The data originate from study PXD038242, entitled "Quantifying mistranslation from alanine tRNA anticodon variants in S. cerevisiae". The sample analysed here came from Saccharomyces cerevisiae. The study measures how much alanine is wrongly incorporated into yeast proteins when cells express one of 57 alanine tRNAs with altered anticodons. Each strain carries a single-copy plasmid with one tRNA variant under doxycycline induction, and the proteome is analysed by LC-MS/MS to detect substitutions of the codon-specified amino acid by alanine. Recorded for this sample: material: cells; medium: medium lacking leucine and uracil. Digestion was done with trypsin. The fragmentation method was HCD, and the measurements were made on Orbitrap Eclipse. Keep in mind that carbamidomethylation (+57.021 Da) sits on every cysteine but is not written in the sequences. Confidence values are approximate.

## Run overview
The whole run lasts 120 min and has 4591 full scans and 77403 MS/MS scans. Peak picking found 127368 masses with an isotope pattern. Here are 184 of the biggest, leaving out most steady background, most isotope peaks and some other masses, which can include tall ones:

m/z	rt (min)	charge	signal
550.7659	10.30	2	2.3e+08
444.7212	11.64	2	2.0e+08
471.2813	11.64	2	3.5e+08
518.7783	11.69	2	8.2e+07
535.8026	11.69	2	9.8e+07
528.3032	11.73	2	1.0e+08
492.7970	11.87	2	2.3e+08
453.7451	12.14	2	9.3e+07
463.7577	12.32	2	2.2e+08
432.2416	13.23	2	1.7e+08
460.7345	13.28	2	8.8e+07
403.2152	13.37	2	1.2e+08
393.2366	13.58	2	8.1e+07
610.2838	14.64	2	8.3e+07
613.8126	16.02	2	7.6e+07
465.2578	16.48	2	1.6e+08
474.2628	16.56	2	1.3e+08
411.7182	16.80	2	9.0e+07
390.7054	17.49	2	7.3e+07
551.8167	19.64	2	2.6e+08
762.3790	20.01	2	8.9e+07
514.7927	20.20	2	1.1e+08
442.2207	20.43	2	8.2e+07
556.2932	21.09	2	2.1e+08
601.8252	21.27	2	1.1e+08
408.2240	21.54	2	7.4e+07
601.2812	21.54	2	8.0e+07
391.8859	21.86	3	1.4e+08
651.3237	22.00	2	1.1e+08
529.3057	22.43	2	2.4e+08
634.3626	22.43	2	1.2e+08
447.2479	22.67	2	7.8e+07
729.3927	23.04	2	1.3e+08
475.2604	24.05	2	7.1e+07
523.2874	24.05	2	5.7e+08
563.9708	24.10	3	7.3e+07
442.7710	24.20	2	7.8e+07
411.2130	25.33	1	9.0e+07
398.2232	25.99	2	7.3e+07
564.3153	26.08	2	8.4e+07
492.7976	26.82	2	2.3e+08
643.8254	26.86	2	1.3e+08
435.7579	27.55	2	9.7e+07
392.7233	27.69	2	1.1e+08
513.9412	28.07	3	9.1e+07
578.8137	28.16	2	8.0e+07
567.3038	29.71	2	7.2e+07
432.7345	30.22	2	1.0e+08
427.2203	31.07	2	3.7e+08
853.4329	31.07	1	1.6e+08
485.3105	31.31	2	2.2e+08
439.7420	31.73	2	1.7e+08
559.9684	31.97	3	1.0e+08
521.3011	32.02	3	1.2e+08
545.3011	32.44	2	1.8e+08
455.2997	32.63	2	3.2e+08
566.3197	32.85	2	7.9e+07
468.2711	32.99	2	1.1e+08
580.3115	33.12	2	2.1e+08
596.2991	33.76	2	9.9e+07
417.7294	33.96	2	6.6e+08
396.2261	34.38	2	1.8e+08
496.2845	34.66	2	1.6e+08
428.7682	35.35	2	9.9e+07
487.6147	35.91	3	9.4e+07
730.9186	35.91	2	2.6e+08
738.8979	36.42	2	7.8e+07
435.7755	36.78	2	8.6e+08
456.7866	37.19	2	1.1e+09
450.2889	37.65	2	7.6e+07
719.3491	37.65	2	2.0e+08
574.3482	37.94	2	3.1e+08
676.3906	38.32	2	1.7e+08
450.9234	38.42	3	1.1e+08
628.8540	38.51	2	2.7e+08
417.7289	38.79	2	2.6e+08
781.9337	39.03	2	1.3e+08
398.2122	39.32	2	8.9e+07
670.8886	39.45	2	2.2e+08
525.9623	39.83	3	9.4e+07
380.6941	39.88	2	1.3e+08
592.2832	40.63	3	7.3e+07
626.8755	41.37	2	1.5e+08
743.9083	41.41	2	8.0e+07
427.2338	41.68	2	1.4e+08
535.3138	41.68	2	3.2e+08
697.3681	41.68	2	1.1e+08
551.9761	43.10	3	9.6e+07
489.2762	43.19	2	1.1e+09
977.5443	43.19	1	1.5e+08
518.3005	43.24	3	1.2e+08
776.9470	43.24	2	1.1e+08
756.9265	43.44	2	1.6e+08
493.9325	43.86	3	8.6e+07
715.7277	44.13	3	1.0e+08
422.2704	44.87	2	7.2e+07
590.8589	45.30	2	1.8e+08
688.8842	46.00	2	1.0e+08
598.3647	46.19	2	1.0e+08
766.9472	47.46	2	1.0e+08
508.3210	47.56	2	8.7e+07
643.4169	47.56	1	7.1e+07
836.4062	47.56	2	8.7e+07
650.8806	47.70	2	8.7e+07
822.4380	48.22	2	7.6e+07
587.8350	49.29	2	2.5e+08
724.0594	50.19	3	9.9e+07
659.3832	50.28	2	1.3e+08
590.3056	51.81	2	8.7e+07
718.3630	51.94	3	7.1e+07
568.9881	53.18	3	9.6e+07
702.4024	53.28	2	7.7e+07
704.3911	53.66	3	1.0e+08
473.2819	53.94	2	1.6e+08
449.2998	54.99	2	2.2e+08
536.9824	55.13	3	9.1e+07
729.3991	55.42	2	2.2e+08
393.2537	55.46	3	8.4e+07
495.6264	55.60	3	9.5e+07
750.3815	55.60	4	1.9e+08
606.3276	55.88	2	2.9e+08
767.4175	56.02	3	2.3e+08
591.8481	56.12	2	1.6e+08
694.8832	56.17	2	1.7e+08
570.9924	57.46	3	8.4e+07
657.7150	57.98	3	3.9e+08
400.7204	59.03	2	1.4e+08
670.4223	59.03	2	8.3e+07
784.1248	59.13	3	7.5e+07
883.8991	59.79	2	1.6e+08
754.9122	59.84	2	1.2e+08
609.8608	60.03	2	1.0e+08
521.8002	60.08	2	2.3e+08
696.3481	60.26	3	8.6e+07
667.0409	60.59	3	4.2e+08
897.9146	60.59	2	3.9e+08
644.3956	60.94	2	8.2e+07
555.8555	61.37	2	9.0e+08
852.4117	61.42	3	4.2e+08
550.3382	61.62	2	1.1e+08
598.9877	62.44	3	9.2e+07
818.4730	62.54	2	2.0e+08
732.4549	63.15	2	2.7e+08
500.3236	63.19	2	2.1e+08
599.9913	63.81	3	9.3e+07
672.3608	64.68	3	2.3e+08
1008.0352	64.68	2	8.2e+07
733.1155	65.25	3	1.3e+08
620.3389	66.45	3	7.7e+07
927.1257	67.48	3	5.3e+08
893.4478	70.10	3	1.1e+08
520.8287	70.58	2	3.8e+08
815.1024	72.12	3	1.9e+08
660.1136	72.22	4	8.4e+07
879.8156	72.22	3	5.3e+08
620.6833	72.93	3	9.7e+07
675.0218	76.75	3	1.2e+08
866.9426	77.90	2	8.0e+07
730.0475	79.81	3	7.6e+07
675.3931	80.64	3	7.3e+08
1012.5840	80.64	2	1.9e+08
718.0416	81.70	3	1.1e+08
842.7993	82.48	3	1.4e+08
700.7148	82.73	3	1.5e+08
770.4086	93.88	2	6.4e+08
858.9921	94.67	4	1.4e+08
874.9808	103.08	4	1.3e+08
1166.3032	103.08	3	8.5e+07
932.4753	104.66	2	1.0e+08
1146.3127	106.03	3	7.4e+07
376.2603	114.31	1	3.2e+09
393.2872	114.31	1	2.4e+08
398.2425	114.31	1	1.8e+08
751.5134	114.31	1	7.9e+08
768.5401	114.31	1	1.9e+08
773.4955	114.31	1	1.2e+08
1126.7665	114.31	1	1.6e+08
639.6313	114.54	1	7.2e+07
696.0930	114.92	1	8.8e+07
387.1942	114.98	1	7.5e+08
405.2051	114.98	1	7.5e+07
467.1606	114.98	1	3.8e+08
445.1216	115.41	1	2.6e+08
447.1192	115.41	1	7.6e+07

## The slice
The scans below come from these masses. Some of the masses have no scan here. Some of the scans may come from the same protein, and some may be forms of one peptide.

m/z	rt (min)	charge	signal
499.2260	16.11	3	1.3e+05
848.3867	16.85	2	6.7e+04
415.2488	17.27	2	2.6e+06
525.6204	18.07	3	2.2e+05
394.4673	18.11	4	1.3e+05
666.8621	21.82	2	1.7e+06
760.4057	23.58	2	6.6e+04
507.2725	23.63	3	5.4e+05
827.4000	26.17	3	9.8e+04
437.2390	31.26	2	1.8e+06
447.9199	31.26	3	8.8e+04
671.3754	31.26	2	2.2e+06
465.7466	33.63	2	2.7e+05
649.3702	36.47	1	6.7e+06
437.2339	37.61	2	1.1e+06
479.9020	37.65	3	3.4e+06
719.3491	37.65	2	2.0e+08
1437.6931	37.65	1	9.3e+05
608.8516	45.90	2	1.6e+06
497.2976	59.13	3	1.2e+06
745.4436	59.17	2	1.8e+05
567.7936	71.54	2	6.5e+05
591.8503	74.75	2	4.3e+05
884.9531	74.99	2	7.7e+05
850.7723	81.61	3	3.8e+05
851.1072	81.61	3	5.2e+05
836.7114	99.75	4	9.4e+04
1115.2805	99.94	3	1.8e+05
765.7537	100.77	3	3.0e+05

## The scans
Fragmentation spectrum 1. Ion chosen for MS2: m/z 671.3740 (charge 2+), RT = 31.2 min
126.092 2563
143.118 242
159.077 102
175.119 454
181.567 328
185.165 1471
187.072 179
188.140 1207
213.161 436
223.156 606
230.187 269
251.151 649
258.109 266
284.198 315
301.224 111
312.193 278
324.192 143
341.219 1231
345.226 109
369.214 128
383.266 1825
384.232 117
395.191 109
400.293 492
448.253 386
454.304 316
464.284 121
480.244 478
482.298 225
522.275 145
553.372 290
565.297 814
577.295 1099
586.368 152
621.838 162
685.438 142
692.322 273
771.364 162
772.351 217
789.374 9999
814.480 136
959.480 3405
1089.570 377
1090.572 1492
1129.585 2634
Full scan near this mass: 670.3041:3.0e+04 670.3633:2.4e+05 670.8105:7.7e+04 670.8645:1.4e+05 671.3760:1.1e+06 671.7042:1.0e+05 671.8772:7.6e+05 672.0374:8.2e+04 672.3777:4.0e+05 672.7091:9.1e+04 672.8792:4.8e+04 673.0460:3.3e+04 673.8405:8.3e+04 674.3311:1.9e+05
Marked peaks:
y(1)+ +R	175.119
y(4)+ +SSV	448.253
y(5)+ +E	577.295
y(6)+ +D	692.322
y(7)+ +P	789.374
y(7)++	395.191
y(8)+ +K[Acetyl]	959.480
y(8)++	480.244
y(9)+ +K[Acetyl]	1129.585
y(9)++	565.297
y(10)++ +I	621.838
b(2)+ +VI	213.161
b(3)+ +K[Acetyl]	383.266
b(4)+ +K[Acetyl]	553.372
y(7)-H2O+	771.364
y(7)-NH3+	772.351
a(2)+	185.165
IK[Acetyl] internal	284.198
K[Acetyl]K[Acetyl] internal	341.219
IK[Acetyl]K[Acetyl] internal	454.304
imm K(ac)-NH3	126.092
imm K(ac)	143.118
Candidates, best first:
#1 VIK[Acetyl]K[Acetyl]PDESSVR 90%

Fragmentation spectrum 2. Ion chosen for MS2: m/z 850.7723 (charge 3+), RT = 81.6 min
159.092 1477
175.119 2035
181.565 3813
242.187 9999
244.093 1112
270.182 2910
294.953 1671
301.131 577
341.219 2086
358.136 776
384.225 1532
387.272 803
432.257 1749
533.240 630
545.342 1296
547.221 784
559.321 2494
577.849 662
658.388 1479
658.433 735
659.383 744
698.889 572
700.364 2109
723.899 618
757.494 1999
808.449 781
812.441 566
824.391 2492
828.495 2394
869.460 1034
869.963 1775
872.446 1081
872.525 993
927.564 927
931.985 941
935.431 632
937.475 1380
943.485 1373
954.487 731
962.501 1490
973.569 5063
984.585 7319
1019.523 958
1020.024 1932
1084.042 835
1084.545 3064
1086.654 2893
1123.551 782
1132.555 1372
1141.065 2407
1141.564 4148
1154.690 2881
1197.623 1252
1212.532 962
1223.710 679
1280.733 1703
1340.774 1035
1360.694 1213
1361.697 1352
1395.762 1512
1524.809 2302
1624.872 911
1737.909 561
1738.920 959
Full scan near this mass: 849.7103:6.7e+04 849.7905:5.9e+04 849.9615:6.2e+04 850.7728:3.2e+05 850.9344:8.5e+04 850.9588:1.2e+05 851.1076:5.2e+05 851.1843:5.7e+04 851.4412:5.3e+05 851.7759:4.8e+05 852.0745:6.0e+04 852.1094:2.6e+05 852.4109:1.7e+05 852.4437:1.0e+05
Marked peaks:
y(1)+ +R	175.119
y(4)+ +GSL	432.257
y(5)+ +L	545.342
y(6)+ +L	658.433
y(7)+ +V	757.494
y(8)+ +D	872.525
y(9)+ +T	973.569
y(10)+ +I	1086.654
y(11)+ +H	1223.710
y(12)+ +G	1280.733
y(13)+ +D	1395.762
y(14)+ +E	1524.809
y(15)++ +V	812.441
y(16)+ +N	1737.909
y(16)++	869.460
y(17)++ +W	962.501
y(18)++ +N	1019.523
y(19)++ +E	1084.042
y(20)++ +N	1141.065
b(2)+ +K[Acetyl]V	270.182
b(3)+ +N	384.225
y(20)-NH3++	1132.555
b(20)-NH3++	1123.551
a(2)+	242.187
NE internal	244.093
NW internal	301.131
NEN internal	358.136
imm W	159.092
y(16)++ 13C	869.963
y(18)++ 13C	1020.024
y(20)++ 13C	1141.564
y(16)+ 13C	1738.920
Candidates, best first:
#1 K[Acetyl]VNENWNVEDGHITDVLLGSLR 99%

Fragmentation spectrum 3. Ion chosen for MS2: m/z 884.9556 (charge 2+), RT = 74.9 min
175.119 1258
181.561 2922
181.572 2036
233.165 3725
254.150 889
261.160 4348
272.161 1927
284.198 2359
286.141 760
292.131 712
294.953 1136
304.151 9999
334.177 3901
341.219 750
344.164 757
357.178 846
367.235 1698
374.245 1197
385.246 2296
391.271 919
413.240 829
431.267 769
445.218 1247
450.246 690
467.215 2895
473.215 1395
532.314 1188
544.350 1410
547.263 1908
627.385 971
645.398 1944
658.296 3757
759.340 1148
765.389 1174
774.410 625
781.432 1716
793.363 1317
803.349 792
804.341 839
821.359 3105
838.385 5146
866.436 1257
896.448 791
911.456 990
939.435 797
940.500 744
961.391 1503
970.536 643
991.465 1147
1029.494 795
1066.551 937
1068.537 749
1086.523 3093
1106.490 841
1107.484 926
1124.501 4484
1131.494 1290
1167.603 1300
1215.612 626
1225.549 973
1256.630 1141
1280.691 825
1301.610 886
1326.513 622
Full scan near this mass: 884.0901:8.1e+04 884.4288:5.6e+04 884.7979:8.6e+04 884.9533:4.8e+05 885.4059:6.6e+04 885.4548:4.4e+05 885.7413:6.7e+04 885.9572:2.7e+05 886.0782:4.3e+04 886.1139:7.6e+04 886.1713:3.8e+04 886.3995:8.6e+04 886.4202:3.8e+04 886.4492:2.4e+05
Marked peaks:
y(2)+ +K[Acetyl]D	304.151
y(3)+ +Y	467.215
y(11)+	1124.501
y(12)+ +T	1225.549
b(2)+ +FI	261.160
b(3)+ +I	374.245
b(4)+ +K[Acetyl]	544.350
b(5)+ +T	645.398
b(10)+	970.536
y(2)-H2O+	286.141
y(11)-H2O+	1106.490
y(11)-NH3+	1107.484
b(5)-H2O+	627.385
a(2)+	233.165
IK[Acetyl]T-H2O internal	367.235
IK[Acetyl]T internal	385.246
PGGGGF internal	473.215
Candidates, best first:
#1 FIIK[Acetyl]TPGGGGFGQYK[Acetyl]D 40%

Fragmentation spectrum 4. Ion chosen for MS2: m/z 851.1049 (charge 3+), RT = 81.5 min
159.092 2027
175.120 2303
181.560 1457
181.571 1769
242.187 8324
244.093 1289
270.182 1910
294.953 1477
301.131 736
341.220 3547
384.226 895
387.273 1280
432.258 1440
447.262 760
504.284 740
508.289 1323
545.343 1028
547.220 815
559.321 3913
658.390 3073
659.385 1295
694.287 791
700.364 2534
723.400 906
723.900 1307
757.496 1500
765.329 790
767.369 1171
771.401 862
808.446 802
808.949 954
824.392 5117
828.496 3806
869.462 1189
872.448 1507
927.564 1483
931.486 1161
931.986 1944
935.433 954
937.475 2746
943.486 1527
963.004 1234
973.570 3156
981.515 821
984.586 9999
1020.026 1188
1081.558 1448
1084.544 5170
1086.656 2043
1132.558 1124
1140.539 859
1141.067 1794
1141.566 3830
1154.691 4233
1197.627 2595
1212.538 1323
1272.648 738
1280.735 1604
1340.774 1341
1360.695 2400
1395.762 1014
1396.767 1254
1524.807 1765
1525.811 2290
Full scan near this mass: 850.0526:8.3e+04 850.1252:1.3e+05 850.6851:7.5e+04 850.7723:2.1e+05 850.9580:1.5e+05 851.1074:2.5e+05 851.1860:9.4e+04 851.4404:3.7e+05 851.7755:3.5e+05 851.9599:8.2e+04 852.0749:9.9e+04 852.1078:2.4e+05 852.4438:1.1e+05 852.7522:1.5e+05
Relative to scan 2, this peptide measures about 1.00 Da heavier. The peaks in common include scan 2's y(5)+, y(7)+, y(9)+, y(10)+, y(12)+, y(13)+, y(14)+ and y(16)++. Moved by the same mass, divided by the ion's charge: that scan's y(18)++ to 1020.026, y(19)++ to 1084.544, y(20)++ to 1141.566.
Marked peaks:
y(1)+ +R	175.120
y(4)+ +GSL	432.258
y(5)+ +L	545.343
y(7)+ +VL	757.496
y(9)+ +TD	973.570
y(10)+ +I	1086.656
y(12)+ +GH	1280.735
y(13)+ +D	1395.762
y(14)+ +E	1524.807
y(16)++ +NV	869.462
y(18)++ +N[Deamidated]W	1020.026
y(19)++ +E	1084.544
y(20)++ +N	1141.566
b(2)+ +K[Acetyl]V	270.182
b(3)+ +N	384.226
b(20)++	1132.558
a(2)+	242.187
imm W	159.092
y(13)+ 13C	1396.767
y(14)+ 13C	1525.811
Candidates, best first:
#1 K[Acetyl]VNEN[Deamidated]WNVEDGHITDVLLGSLR 65%
#2 K[Acetyl]VNENWN[Deamidated]VEDGHITDVLLGSLR 15%
#3 K[Acetyl]VNENWNVEDGHITDVLLGSLR with an M+1 precursor 10%

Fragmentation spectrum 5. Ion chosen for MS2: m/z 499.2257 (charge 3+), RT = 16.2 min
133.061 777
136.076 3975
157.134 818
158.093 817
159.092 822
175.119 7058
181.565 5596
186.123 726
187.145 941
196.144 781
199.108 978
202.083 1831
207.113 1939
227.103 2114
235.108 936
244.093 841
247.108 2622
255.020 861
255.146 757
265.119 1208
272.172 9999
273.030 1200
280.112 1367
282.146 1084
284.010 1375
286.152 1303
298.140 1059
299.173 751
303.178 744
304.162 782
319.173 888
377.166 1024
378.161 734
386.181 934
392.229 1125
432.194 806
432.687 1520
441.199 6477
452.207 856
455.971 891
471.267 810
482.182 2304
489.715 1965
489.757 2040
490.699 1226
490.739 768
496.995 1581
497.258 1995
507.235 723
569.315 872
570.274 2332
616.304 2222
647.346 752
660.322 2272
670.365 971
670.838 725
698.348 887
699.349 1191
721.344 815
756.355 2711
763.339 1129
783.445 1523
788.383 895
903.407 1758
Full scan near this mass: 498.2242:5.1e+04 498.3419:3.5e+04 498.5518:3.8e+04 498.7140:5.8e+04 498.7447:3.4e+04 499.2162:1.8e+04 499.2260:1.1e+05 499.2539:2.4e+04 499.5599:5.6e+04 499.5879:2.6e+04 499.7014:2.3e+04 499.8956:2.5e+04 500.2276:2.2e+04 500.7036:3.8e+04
Marked peaks:
y(1)+ +R	175.119
y(2)+ +Q	303.178
y(4)+ +GH	497.258
y(5)+ +Y	660.322
y(6)+ +Q	788.383
y(7)+ +D	903.407
y(7)++	452.207
y(1)-NH3+	158.093
y(2)-NH3+	286.152
y(6)-NH3++	386.181
a(2)+	265.119
imm Y	136.076
Candidates, best first:
#1 EYSNVDQYGHQR 99%

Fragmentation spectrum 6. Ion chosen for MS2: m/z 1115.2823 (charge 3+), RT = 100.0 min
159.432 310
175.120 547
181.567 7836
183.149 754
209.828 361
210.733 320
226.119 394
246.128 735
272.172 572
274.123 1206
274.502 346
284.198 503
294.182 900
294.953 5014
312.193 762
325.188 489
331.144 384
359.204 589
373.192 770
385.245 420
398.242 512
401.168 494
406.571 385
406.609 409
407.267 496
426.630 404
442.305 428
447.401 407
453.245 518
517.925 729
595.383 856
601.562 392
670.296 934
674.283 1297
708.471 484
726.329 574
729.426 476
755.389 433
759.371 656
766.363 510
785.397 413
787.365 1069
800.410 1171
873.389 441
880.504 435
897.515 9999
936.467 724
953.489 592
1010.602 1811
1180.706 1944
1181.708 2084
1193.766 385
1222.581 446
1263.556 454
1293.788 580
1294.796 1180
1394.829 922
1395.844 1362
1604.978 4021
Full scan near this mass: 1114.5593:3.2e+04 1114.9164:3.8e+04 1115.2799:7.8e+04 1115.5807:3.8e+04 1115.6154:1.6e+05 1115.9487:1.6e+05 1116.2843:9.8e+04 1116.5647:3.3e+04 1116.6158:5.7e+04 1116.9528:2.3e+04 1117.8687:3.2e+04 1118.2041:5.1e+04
Marked peaks:
y(1)+ +R	175.120
y(2)+ +P	272.172
y(3)+ +S	359.204
y(7)+	729.426
y(9)+ +PA	897.515
y(10)+ +I	1010.602
y(11)+ +K[Acetyl]	1180.706
y(12)+ +I	1293.788
y(13)+ +T	1394.829
y(15)+ +PL	1604.978
b(2)+ +CL	274.123
b(3)+ +V	373.192
b(6)+ +GED	674.283
b(7)+ +I	787.365
b(11)-NH3+	1222.581
a(2)+	246.128
a(7)+	759.371
PAG internal	226.119
LK[Acetyl] internal	284.198
PLT-H2O internal	294.182
PLT internal	312.193
PLN internal	325.188
GCL internal	331.144
TIK[Acetyl] internal	385.245
VGED internal	401.168
PLNQ internal	453.245
PLTIK[Acetyl] internal	595.383
PLNQGC internal	670.296
PLTIK[Acetyl]I internal	708.471
y(11)+ 13C	1181.708
y(13)+ 13C	1395.844
Candidates, best first:
#1 CLVGEDIPLNQGCLK[Acetyl]PLTIK[Acetyl]IPAGSLLSPR 35%

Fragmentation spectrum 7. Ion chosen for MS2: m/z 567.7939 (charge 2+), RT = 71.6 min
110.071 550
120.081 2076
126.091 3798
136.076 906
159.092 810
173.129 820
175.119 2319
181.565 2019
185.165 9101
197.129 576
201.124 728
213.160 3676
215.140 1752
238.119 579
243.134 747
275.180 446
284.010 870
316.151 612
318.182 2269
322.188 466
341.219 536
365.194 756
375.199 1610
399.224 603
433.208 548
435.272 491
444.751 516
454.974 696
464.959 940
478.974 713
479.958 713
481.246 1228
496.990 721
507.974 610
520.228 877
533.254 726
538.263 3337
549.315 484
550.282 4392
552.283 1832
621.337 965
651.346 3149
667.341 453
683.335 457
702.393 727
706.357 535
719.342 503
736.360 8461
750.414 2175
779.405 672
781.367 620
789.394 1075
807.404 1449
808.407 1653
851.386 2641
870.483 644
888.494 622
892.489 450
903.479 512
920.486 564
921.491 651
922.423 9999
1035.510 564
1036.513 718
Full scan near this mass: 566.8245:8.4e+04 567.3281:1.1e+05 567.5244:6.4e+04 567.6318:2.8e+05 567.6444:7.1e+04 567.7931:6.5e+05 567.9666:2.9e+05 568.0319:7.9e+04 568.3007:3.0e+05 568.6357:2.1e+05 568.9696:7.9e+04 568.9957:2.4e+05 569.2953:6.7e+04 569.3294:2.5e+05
Marked peaks:
y(1)+ +R	175.119
y(2)+ +F	322.188
y(4)+ +PM	550.282
y(5)+ +W	736.360
y(6)+ +D	851.386
y(7)+ +A	922.423
y(8)+ +I	1035.510
b(2)+ +VI	213.160
b(4)+ +AD	399.224
y(4)-NH3+	533.254
a(2)+	185.165
imm F	120.081
imm W	159.092
y(8)+ 13C	1036.513
Candidates, best first:
#1 VIADWPMFR 99%

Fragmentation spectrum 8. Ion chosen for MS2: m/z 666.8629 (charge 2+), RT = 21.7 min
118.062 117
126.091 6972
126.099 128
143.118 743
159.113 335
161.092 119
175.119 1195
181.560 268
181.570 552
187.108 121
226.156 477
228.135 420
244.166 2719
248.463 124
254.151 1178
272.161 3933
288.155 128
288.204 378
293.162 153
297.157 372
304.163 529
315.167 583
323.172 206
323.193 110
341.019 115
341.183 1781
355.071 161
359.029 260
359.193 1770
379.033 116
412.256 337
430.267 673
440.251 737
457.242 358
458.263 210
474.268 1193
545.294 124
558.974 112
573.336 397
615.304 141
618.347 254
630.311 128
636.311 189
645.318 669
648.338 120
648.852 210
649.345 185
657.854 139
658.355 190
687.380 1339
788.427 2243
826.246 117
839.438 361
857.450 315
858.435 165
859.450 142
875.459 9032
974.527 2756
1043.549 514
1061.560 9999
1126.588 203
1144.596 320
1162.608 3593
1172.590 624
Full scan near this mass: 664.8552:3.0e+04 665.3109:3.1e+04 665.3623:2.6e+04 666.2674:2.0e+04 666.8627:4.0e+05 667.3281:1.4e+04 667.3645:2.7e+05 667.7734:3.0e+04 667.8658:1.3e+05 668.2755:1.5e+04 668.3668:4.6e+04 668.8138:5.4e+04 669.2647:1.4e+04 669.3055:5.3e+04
Marked peaks:
y(1)+ +R	175.119
y(2)+ +E	304.163
y(3)+ +K[Acetyl]	474.268
y(4)+ +V	573.336
y(5)+ +N	687.380
y(6)+ +T	788.427
y(7)+ +S	875.459
y(8)+ +V	974.527
y(9)+ +S	1061.560
y(10)+ +T	1162.608
b(2)+ +K[Acetyl]T	272.161
b(3)+ +S	359.193
b(4)+ +V	458.263
b(5)+ +S	545.294
b(8)+ +TNV	859.450
y(3)-NH3+	457.242
y(7)-H2O+	857.450
y(7)-NH3+	858.435
y(9)-H2O+	1043.549
y(10)-H2O+	1144.596
b(2)-H2O+	254.151
b(3)-H2O+	341.183
b(4)-H2O+	440.251
a(1)+	143.118
a(2)+	244.166
a(4)+	430.267
prec-H2O++	657.854
SV-CO internal	159.113
SV internal	187.108
TSV internal	288.155
TNV-H2O internal	297.157
TNV internal	315.167
imm K(ac)-NH3	126.091
prec-H2O++ 13C	658.355
Candidates, best first:
#1 K[Acetyl]TSVSTNVK[Acetyl]ER 90%

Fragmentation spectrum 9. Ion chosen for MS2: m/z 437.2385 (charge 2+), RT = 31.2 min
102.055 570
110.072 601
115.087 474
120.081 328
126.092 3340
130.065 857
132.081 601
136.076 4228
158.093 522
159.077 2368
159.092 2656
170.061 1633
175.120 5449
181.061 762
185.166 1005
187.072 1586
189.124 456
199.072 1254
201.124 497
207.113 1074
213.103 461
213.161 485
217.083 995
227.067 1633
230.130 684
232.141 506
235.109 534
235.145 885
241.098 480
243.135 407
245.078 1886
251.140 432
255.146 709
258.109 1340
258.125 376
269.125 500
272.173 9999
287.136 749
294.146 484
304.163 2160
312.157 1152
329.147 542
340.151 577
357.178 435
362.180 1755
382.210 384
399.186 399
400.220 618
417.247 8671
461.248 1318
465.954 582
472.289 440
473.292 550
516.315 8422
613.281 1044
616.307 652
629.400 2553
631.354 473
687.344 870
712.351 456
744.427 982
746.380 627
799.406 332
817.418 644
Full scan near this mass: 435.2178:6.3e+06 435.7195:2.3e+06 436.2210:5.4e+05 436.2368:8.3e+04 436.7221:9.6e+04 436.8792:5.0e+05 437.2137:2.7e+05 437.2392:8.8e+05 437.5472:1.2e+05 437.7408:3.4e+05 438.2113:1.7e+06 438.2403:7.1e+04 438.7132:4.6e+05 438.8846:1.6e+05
Marked peaks:
y(1)+ +R	175.120
y(2)+ +E	304.163
y(3)+ +L	417.247
y(4)+ +V	516.315
y(5)+ +I	629.400
y(6)+ +D	744.427
b(2)+ +ED	245.078
y(1)-NH3+	158.093
y(2)-NH3+	287.136
y(3)-NH3+	400.220
b(2)-H2O+	227.067
b(3)-H2O+	340.151
a(1)+	102.055
a(2)+	217.083
Candidates, best first:
#1 EDIVLER 99%

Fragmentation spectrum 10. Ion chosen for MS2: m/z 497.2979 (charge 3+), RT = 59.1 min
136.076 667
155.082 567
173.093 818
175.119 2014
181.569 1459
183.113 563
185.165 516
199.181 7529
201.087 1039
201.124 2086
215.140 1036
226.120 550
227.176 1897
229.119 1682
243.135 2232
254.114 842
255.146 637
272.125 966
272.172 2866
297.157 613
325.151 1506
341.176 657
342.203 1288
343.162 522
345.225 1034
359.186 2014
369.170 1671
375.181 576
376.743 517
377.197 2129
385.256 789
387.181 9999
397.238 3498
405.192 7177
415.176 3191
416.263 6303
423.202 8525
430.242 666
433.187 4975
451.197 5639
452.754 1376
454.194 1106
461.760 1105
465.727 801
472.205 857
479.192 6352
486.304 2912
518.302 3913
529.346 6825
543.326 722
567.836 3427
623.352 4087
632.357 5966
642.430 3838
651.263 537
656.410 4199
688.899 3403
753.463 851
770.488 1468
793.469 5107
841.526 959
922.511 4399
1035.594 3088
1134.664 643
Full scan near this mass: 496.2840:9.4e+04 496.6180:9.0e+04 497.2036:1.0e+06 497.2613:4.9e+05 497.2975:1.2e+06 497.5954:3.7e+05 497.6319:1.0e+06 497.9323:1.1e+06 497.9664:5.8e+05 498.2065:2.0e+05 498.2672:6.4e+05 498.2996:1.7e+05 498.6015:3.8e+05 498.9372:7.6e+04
Marked peaks:
y(1)+ +R	175.119
y(2)+ +P	272.172
y(3)+ +I	385.256
y(4)+ +T	486.304
y(5)+ +K[Acetyl]	656.410
y(6)+ +H	793.469
y(6)++	397.238
y(7)+ +E	922.511
y(7)++	461.760
y(8)+ +L	1035.594
y(8)++	518.302
y(9)+ +V	1134.664
y(9)++	567.836
y(10)++ +E	632.357
y(11)++ +L	688.899
b(2)+ +LL	227.176
y(2)-NH3+	255.146
y(7)-H2O++	452.754
y(10)-H2O++	623.352
a(2)+	199.181
LEV internal	342.203
Candidates, best first:
#1 LLEVLEHK[Acetyl]TIPR 99%

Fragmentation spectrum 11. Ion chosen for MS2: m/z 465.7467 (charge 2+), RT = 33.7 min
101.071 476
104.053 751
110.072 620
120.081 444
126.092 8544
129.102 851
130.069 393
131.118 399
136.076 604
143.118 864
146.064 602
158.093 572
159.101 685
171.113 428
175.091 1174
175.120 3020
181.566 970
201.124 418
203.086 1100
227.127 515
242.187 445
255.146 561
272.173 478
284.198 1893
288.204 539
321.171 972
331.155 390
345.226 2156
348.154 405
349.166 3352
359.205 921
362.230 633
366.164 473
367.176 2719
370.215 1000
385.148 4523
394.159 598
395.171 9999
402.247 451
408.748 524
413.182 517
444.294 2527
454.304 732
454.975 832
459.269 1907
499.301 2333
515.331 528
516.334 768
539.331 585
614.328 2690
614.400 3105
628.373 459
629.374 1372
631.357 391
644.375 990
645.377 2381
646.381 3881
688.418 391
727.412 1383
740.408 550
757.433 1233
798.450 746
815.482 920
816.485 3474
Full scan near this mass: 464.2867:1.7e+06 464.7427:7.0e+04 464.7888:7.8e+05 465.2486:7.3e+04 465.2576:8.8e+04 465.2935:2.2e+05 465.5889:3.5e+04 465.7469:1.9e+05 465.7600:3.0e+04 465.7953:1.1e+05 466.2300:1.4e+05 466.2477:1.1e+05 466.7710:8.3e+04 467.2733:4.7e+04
Marked peaks:
y(1)+ +R	175.120
y(2)+ +I	288.204
y(3)+ +N	402.247
y(4)+ +G	459.269
y(5)+ +K[Acetyl]	629.374
y(6)+ +Q	757.433
y(1)-NH3+	158.093
y(6)-NH3+	740.408
a(1)+	146.064
imm Q	101.071
imm M	104.053
imm K(ac)-NH3	126.092
imm K(ac)	143.118
Candidates, best first:
#1 [Acetyl]-MQK[Acetyl]GNIR 90%

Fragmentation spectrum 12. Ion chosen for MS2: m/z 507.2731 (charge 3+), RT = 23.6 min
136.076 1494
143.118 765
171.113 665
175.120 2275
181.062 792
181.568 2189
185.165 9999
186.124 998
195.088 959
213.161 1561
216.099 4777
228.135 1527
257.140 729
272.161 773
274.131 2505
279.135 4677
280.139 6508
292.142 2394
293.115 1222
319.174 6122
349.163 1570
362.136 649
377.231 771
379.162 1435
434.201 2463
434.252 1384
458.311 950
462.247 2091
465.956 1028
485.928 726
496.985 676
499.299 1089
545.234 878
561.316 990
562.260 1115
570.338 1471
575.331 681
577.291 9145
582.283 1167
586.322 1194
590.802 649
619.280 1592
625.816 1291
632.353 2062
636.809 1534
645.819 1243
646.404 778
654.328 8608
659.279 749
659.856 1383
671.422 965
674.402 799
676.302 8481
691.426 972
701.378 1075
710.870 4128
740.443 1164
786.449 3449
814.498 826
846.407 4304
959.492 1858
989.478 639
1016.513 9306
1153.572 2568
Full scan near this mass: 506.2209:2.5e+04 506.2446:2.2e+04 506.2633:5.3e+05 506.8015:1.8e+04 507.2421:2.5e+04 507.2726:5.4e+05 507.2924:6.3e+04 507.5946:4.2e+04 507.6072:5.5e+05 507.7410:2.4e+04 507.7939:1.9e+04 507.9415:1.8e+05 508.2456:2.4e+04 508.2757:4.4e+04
Marked peaks:
y(1)+ +R	175.120
y(3)+ +GS	319.174
y(4)+ +D	434.201
y(5)+ +Q	562.260
y(6)+ +G	619.280
y(7)+ +G	676.302
y(8)+ +K[Acetyl]	846.407
y(9)+ +I	959.492
y(10)+ +G	1016.513
y(11)+ +H	1153.572
y(11)++	577.291
y(12)++ +P	625.816
y(13)++ +G	654.328
y(14)++ +I	710.870
b(2)+ +VI	213.161
b(6)+	561.316
b(7)+ +I	674.402
y(5)-NH3+	545.234
y(7)-NH3+	659.279
y(13)-NH3++	645.819
a(2)+	185.165
a(7)+	646.404
IG internal	171.113
HG internal	195.088
K[Acetyl]G internal	228.135
GPH internal	292.142
GPHG internal	349.163
PHGIK[Acetyl] internal	575.331
PHGIK[Acetyl]G internal	632.353
imm K(ac)	143.118
Candidates, best first:
#1 VIGPHGIK[Acetyl]GGQDGSR 99%

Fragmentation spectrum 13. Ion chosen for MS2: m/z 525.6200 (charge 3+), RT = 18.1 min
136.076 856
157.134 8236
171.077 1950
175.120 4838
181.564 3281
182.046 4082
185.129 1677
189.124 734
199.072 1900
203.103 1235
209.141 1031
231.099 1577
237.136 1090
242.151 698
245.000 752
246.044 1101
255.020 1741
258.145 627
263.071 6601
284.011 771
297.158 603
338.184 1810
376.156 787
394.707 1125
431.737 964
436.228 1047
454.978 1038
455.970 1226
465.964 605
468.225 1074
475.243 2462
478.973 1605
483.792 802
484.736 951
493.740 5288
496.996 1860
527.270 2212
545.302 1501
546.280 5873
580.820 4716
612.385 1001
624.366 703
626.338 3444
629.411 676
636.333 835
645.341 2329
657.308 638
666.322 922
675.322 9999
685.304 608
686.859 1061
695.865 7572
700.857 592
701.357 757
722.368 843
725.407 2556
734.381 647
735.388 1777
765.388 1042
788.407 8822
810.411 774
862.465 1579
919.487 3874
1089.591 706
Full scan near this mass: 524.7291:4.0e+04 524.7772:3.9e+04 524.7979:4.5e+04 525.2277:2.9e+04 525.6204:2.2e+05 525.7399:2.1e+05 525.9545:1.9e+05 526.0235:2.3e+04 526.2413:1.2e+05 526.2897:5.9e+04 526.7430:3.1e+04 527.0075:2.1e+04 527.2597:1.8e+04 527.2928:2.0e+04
Marked peaks:
y(1)+ +R	175.120
y(4)+ +SQH	527.270
y(5)+ +V	626.338
y(6)+ +V	725.407
y(7)+ +H	862.465
y(7)++	431.737
y(8)+ +G	919.487
y(9)+ +K[Acetyl]	1089.591
y(9)++	545.302
y(10)++ +A	580.820
y(11)++ +E	645.341
y(12)++ +T	695.865
b(2)+ +AI	185.129
y(11)-H2O++	636.333
y(12)-H2O++	686.859
a(2)+	157.134
Candidates, best first:
#1 AITEAK[Acetyl]GHVVSQHR 99%
Further peaks fit a co-eluting peptide: DM[Oxidation]IEAHYR, 2+, precursor 525.74. Ions: b(2)+ 263.071, y(2)+ 338.184, b(3)+ 376.156, y(3)+ 475.243, y(4)+ 546.280, y(5)+ 675.322, y(6)+ 788.407

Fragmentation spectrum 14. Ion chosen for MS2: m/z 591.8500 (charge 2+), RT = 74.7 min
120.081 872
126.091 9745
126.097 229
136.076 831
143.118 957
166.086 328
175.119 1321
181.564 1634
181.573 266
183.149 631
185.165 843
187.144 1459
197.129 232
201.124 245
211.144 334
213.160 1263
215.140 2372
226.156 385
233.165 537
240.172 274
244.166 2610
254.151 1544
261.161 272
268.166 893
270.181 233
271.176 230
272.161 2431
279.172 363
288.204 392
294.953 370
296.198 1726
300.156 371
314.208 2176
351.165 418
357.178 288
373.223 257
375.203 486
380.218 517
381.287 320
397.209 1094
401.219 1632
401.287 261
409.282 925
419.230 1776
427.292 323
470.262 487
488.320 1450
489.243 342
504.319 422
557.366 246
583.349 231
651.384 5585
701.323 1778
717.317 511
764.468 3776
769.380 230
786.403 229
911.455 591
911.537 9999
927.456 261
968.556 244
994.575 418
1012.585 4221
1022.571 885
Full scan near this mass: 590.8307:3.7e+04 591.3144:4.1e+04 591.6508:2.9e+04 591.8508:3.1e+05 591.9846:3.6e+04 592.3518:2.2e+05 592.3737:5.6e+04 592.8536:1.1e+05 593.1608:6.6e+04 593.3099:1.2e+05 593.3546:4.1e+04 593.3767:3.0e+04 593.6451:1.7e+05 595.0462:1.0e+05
Marked peaks:
y(1)+ +R	175.119
y(2)+ +L	288.204
y(3)+ +L	401.287
y(4)+ +S	488.320
y(5)+ +Y	651.384
y(6)+ +I	764.468
y(7)+ +F	911.537
y(8)+ +T	1012.585
b(2)+ +K[Acetyl]T	272.161
b(3)+ +F	419.230
y(2)-NH3+	271.176
y(8)-H2O+	994.575
b(2)-H2O+	254.151
b(3)-H2O+	401.219
a(1)+	143.118
a(2)+	244.166
SL internal	201.124
FI-CO internal	233.165
FI internal	261.161
SLL-H2O internal	296.198
SLL internal	314.208
imm F	120.081
imm K(ac)-NH3	126.091
imm Y	136.076
Candidates, best first:
#1 K[Acetyl]TFIYSLLR 99%

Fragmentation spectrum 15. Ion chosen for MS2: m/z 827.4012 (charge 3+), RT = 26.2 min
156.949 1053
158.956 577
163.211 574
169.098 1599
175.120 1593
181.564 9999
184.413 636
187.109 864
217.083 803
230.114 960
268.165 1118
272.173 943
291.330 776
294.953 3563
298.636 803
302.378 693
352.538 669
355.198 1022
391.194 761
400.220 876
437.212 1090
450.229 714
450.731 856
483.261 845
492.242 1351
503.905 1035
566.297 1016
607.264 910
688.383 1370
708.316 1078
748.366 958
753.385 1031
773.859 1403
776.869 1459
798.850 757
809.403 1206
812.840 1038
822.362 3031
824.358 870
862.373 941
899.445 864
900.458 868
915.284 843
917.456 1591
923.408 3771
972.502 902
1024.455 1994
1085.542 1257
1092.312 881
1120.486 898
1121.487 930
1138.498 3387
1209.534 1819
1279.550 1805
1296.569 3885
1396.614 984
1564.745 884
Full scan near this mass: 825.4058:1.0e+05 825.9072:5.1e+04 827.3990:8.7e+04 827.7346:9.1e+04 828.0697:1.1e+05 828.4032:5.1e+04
Marked peaks:
y(1)+ +R	175.120
y(3)+ +SE	391.194
y(4)+ +T	492.242
y(5)+ +D	607.264
y(6)+ +T	708.316
y(7)+ +N	822.362
y(8)+ +T	923.408
y(9)+ +T	1024.455
y(10)+ +N	1138.498
y(11)+ +A	1209.534
y(12)+ +S	1296.569
b(2)+ +VS	187.109
b(8)+	917.456
b(10)+ +PA	1085.542
y(10)-H2O+	1120.486
y(12)-NH3+	1279.550
y(15)-NH3++	773.859
b(2)-H2O+	169.098
b(8)-H2O+	899.445
b(8)-H2O++	450.229
SE internal	217.083
TQ internal	230.114
PAV internal	268.165
PAVS internal	355.198
K[Acetyl]TQ internal	400.220
y(10)-H2O+ 13C	1121.487
Candidates, best first:
#1 VSETTK[Acetyl]TQPAVSANTTNTDTSER 99%

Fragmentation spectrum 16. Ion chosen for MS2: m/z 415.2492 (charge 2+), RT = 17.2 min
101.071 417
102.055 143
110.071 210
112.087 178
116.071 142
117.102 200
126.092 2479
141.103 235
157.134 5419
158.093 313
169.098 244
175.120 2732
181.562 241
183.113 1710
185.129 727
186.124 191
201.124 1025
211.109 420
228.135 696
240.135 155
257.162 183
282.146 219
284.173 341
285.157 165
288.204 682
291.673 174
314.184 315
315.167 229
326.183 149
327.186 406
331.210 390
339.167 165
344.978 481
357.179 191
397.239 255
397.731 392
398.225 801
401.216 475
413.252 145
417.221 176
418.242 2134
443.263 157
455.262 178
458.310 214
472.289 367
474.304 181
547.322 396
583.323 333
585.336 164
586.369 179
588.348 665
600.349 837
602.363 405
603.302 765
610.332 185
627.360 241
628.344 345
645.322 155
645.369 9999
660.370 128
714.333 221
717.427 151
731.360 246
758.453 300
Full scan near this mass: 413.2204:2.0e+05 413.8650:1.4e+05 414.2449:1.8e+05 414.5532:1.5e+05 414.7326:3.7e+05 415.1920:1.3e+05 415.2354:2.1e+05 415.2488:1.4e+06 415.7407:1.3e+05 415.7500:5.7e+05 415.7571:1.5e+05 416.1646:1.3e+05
Marked peaks:
y(1)+ +R	175.120
y(3)+ +GV	331.210
y(4)+ +S	418.242
y(5)+ +K[Acetyl]	588.348
y(6)+ +G	645.369
y(7)+ +I	758.453
b(2)+ +AI	185.129
y(1)-NH3+	158.093
y(2)-NH3+	257.162
y(3)-NH3+	314.184
y(4)-NH3+	401.216
y(6)-H2O+	627.360
y(6)-NH3+	628.344
a(2)+	157.134
GK[Acetyl] internal	228.135
GK[Acetyl]S internal	315.167
imm R-NH3	112.087
imm K(ac)-NH3	126.092
Candidates, best first:
#1 AIGK[Acetyl]SGVR 98%

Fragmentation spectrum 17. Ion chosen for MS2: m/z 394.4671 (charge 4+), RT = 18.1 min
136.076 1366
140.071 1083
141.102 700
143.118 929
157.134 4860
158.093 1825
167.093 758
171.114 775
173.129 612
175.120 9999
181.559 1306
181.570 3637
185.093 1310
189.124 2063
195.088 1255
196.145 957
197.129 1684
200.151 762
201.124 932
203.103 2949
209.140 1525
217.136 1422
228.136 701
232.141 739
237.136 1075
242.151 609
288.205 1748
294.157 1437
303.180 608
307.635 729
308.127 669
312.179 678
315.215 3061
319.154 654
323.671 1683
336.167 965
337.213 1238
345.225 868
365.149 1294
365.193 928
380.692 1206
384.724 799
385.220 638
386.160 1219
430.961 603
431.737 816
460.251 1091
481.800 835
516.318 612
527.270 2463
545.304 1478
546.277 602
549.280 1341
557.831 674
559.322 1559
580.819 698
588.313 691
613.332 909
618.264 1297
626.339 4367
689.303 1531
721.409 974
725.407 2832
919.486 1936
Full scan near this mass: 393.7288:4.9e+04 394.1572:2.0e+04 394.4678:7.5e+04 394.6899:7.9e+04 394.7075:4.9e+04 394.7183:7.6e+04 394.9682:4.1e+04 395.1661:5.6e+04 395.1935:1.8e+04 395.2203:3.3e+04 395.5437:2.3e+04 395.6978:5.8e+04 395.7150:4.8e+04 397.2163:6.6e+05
Same neutral mass as scan 13, at another charge and at about the same time. Shared peaks include scan 13's y(1)+, y(4)+, y(5)+, y(6)+, y(7)++, y(8)+, y(9)++ and y(10)++.
Marked peaks:
y(1)+ +R	175.120
y(2)+ +H	312.179
y(4)+ +SQ	527.270
y(5)+ +V	626.339
y(6)+ +V	725.407
y(7)++ +H	431.737
y(8)+ +G	919.486
y(8)++	460.251
y(9)++ +K[Acetyl]	545.304
y(10)++ +A	580.819
y(1)-NH3+	158.093
a(2)+	157.134
GHV internal	294.157
K[Acetyl]GH internal	365.193
imm K(ac)	143.118
Candidates, best first:
#1 AITEAK[Acetyl]GHVVSQHR 99%

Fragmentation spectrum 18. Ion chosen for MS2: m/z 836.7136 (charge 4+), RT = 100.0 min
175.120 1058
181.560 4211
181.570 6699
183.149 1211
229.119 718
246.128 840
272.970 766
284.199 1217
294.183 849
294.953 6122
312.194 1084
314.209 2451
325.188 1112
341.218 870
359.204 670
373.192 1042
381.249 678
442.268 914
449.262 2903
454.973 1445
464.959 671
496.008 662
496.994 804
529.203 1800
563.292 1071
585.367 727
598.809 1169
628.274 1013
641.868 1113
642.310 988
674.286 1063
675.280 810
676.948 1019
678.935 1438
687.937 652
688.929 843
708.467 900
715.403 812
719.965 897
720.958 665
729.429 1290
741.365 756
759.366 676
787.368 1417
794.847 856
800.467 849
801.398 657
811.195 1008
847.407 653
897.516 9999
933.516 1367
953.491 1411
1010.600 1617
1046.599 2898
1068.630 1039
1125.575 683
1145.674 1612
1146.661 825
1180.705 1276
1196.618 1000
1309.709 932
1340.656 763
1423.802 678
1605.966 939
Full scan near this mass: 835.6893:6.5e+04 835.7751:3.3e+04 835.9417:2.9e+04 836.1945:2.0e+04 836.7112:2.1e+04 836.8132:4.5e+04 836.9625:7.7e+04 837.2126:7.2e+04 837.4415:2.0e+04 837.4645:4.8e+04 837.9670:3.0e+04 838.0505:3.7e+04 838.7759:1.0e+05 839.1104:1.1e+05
Marked peaks:
y(1)+ +R	175.120
y(3)+ +SP	359.204
y(5)+ +LL	585.367
y(7)+ +GS	729.429
y(8)+ +A	800.467
y(9)+ +P	897.516
y(9)++	449.262
y(10)+ +I	1010.600
y(11)+ +K[Acetyl]	1180.705
b(3)+ +CLV	373.192
b(6)+ +GED	674.286
b(7)+ +I	787.368
a(2)+	246.128
PLT-H2O internal	294.183
PLT internal	312.194
SLL internal	314.209
PLN internal	325.188
LK[Acetyl]P internal	381.249
PLTIK[Acetyl]I internal	708.467
Candidates, best first:
#1 CLVGEDIPLNQGCLK[Acetyl]PLTIK[Acetyl]IPAGSLLSPR 35%

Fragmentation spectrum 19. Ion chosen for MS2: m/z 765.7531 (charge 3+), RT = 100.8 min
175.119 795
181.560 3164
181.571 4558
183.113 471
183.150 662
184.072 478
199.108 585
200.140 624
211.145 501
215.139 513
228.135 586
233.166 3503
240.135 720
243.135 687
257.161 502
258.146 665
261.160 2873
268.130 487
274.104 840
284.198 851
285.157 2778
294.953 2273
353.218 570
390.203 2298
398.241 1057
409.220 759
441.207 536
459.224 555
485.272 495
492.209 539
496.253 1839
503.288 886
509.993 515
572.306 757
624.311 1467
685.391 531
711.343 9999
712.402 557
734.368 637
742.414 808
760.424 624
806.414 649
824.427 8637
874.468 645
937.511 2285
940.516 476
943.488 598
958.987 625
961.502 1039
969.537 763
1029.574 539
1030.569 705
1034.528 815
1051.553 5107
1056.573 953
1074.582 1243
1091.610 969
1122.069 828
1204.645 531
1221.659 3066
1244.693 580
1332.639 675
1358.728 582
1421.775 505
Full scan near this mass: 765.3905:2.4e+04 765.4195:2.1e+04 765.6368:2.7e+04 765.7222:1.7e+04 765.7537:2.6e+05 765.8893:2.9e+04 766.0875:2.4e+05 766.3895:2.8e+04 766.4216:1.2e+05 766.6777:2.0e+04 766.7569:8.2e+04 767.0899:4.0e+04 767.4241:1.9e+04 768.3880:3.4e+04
Marked peaks:
y(1)+ +R	175.119
y(3)+ +FS	409.220
y(4)+ +S	496.253
y(5)+ +Q	624.311
y(6)+ +S	711.343
y(7)+ +L	824.427
y(8)+ +L	937.511
y(9)+ +N	1051.553
y(10)+ +K[Acetyl]	1221.659
y(12)+ +SI	1421.775
b(2)+ +FL	261.160
b(3)+ +E	390.203
b(4)+ +L	503.288
b(6)+ +SK[Acetyl]	760.424
b(7)+ +N	874.468
b(8)+ +S	961.502
b(9)+ +I	1074.582
b(10)+ +K[Acetyl]	1244.693
b(11)+ +N	1358.728
y(7)-H2O+	806.414
y(9)-NH3+	1034.528
b(4)-H2O+	485.272
b(5)-H2O+	572.306
b(6)-H2O+	742.414
b(8)-H2O+	943.488
b(9)-H2O+	1056.573
a(2)+	233.166
NL-CO internal	200.140
LE-CO internal	215.139
NL internal	228.135
SK[Acetyl]-H2O internal	240.135
LE internal	243.135
K[Acetyl]N-CO internal	257.161
SK[Acetyl] internal	258.146
IK[Acetyl] internal	284.198
K[Acetyl]N internal	285.157
IK[Acetyl]N internal	398.241
SK[Acetyl]NS internal	459.224
Candidates, best first:
#1 FLELSK[Acetyl]NSIK[Acetyl]NLLSQSFSR 90%

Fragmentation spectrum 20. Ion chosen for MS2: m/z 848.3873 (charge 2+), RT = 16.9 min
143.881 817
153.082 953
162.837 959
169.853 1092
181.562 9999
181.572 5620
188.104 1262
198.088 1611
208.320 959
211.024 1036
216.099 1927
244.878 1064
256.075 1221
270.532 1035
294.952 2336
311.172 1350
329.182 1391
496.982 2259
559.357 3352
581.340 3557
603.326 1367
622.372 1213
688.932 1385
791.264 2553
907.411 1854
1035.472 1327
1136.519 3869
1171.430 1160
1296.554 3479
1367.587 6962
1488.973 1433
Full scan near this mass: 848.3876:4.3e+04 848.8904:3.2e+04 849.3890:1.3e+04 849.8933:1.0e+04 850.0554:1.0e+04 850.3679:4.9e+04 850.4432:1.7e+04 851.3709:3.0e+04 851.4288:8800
Marked peaks:
y(8)+	907.411
y(9)+ +Q	1035.472
y(10)+ +T	1136.519
y(11)+ +C	1296.554
y(12)+ +A	1367.587
b(2)+ +NT	216.099
b(3)+ +I	329.182
b(2)-H2O+	198.088
b(3)-H2O+	311.172
a(2)+	188.104
Candidates, best first:
#1 NTIACTQSEESQATR 90%

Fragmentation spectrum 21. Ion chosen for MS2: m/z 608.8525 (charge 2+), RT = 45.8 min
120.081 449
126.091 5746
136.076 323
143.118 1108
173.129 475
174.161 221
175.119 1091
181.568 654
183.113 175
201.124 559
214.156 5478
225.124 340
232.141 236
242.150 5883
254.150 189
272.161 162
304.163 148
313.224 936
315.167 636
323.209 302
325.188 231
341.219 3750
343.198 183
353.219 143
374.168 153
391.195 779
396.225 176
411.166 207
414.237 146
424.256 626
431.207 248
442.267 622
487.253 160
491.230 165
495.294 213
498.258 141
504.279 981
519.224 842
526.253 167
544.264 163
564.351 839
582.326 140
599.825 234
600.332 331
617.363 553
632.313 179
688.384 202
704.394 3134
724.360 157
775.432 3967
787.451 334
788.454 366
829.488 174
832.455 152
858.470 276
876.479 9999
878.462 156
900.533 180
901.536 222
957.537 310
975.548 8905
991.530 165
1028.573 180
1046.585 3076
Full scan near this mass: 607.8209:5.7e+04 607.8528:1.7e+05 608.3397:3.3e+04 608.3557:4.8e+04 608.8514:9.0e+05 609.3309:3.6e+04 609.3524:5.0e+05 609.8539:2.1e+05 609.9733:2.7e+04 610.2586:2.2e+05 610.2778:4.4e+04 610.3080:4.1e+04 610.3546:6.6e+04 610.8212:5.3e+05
Marked peaks:
y(1)+ +R	175.119
y(2)+ +E	304.163
y(3)+ +S	391.195
y(4)+ +L	504.279
y(5)+ +I	617.363
y(6)+ +S	704.394
y(7)+ +A	775.432
y(8)+ +T	876.479
y(9)+ +V	975.548
y(10)+ +A	1046.585
b(2)+ +K[Acetyl]A	242.150
b(3)+ +V	341.219
b(4)+ +T	442.267
b(6)+ +AS	600.332
y(3)-NH3+	374.168
y(4)-NH3+	487.253
y(8)-H2O+	858.470
y(9)-H2O+	957.537
y(10)-H2O+	1028.573
b(2)-NH3+	225.124
b(3)-H2O+	323.209
b(4)-H2O+	424.256
b(5)-H2O+	495.294
b(6)-H2O+	582.326
a(1)+	143.118
a(2)+	214.156
a(3)+	313.224
VT-CO internal	173.129
VT-H2O internal	183.113
VT internal	201.124
AVT-H2O internal	254.150
AVT internal	272.161
AVTA internal	343.198
imm K(ac)-NH3	126.091
Candidates, best first:
#1 K[Acetyl]AVTASILSER 99%

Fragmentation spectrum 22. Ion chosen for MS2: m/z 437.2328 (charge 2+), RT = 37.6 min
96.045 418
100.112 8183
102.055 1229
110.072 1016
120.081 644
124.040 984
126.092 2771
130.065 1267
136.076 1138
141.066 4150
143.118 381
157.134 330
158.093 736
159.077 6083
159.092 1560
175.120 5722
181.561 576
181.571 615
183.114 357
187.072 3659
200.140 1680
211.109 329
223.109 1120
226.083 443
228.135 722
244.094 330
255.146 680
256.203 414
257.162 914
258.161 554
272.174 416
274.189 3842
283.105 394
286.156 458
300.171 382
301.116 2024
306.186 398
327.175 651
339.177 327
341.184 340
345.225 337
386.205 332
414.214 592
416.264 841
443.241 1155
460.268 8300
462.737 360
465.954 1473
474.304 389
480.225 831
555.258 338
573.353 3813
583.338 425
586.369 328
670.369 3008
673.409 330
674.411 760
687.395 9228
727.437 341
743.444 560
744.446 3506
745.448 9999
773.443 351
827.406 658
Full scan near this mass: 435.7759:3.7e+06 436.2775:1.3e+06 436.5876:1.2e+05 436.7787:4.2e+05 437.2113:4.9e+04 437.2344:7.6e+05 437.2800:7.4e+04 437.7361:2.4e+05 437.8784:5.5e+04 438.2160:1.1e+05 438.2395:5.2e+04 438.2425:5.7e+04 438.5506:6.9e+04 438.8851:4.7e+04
Marked peaks:
y(1)+ +R	175.120
y(2)+ +V	274.189
y(3)+ +W	460.268
y(4)+ +L	573.353
y(5)+ +N	687.395
b(2)+ +GE	187.072
b(3)+ +N	301.116
y(1)-NH3+	158.093
y(2)-NH3+	257.162
y(3)-NH3+	443.241
y(5)-NH3+	670.369
b(3)-H2O+	283.105
a(2)+	159.077
NL-CO internal	200.140
EN-H2O internal	226.083
NL internal	228.135
EN internal	244.094
WV-CO internal	258.161
LW-CO internal	272.174
WV internal	286.156
LW internal	300.171
NLW internal	414.214
imm E	102.055
imm W	159.092
Candidates, best first:
#1 GENLWVR 90%

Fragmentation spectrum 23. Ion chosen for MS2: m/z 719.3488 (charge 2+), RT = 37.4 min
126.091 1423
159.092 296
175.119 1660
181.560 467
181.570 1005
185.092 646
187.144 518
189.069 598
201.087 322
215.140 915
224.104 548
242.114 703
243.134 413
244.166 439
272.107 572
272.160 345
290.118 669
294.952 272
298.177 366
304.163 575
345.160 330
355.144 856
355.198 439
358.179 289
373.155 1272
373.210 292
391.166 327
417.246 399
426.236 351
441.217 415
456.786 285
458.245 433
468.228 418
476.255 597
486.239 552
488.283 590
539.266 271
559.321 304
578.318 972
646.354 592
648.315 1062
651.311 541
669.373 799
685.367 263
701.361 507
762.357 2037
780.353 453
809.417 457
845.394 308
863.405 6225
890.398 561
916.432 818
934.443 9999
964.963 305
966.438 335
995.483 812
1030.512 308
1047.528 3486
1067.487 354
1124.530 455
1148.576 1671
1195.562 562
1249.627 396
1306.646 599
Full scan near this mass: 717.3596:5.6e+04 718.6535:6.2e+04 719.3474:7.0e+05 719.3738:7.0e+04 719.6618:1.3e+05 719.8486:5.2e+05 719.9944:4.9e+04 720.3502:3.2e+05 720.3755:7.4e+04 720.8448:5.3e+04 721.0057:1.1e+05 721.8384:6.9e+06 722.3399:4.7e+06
Marked peaks:
y(1)+ +R	175.119
y(2)+ +E	304.163
y(3)+ +L	417.246
y(4)+ +A	488.283
y(5)+ +C	648.315
y(6)+ +N	762.357
y(7)+ +T	863.405
y(8)+ +A	934.443
y(9)+ +L	1047.528
y(10)+ +T	1148.576
y(11)+ +T	1249.627
y(12)+ +G	1306.646
b(2)+ +MG	189.069
b(3)+ +T	290.118
b(4)+ +T	391.166
y(7)-H2O+	845.394
y(8)-H2O+	916.432
b(3)-H2O+	272.107
b(4)-H2O+	373.155
b(5)-H2O+	486.239
TL-CO internal	187.144
TL internal	215.140
LE internal	243.134
CAL internal	345.160
GTTL internal	373.210
Candidates, best first:
#1 MGTTLATNCALER 99%

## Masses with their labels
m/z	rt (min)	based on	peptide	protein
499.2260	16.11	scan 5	EYSNVDQYGHQR	YNL095C
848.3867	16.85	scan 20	NTIACTQSEESQATR	YNL095C
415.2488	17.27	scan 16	AIGK[Acetyl]SGVR	OXP1
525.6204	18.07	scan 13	AITEAK[Acetyl]GHVVSQHR	OXP1
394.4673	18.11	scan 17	AITEAK[Acetyl]GHVVSQHR	OXP1
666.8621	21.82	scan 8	K[Acetyl]TSVSTNVK[Acetyl]ER	OXP1
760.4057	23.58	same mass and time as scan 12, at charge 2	VIGPHGIK[Acetyl]GGQDGSR	OXP1
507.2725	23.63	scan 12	VIGPHGIK[Acetyl]GGQDGSR	OXP1
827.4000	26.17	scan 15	VSETTK[Acetyl]TQPAVSANTTNTDTSER	YNL095C
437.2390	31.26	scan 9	EDIVLER	OXP1
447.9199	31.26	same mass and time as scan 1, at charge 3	VIK[Acetyl]K[Acetyl]PDESSVR	OXP1
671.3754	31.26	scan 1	VIK[Acetyl]K[Acetyl]PDESSVR	OXP1
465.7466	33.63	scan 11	[Acetyl]-MQK[Acetyl]GNIR	OXP1
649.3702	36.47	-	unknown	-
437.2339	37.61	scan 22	GENLWVR	OXP1
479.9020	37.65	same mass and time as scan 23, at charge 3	MGTTLATNCALER	OXP1
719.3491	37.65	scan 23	MGTTLATNCALER	OXP1
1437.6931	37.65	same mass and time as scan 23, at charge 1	MGTTLATNCALER	OXP1
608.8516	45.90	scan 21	K[Acetyl]AVTASILSER	OXP1
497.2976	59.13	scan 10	LLEVLEHK[Acetyl]TIPR	OXP1
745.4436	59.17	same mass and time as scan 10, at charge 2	LLEVLEHK[Acetyl]TIPR	OXP1
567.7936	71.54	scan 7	VIADWPMFR	FUN26
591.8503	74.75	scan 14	K[Acetyl]TFIYSLLR	FUN26
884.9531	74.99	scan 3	FIIK[Acetyl]TPGGGGFGQYK[Acetyl]D (only a guess)	OXP1, if the peptide is right
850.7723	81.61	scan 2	K[Acetyl]VNENWNVEDGHITDVLLGSLR	FUN26
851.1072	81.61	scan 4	K[Acetyl]VNEN[Deamidated]WNVEDGHITDVLLGSLR (uncertain)	FUN26
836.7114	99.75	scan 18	CLVGEDIPLNQGCLK[Acetyl]PLTIK[Acetyl]IPAGSLLSPR (only a guess)	OXP1, if the peptide is right
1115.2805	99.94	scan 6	CLVGEDIPLNQGCLK[Acetyl]PLTIK[Acetyl]IPAGSLLSPR (only a guess)	OXP1, if the peptide is right
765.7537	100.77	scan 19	FLELSK[Acetyl]NSIK[Acetyl]NLLSQSFSR	OXP1

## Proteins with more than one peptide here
- Scans 1, 8, 9, 10, 11, 12, 13, 16, 17, 19, 21, 22 and 23: 12 peptides of 5-oxoprolinase (OXP1, P28273). These scans cover residues 1-7, 55-66, 80-92, 174-184, 476-489, 557-582, 637-644, 771-781, 1215-1225 and 1227-1248 of its 1286 residues. Scans 3, 6 and 18 may belong here too.
- Scans 2, 4, 7 and 14: 3 peptides of Nucleoside transporter FUN26 (FUN26, P31381). These scans cover residues 271-292, 394-402 and 410-418 of its 517 residues.
- Scans 5, 15 and 20: 3 peptides of Uncharacterized transporter YNL095C (YNL095C, P53932). These scans cover residues 181-203, 270-284 and 372-383 of its 642 residues.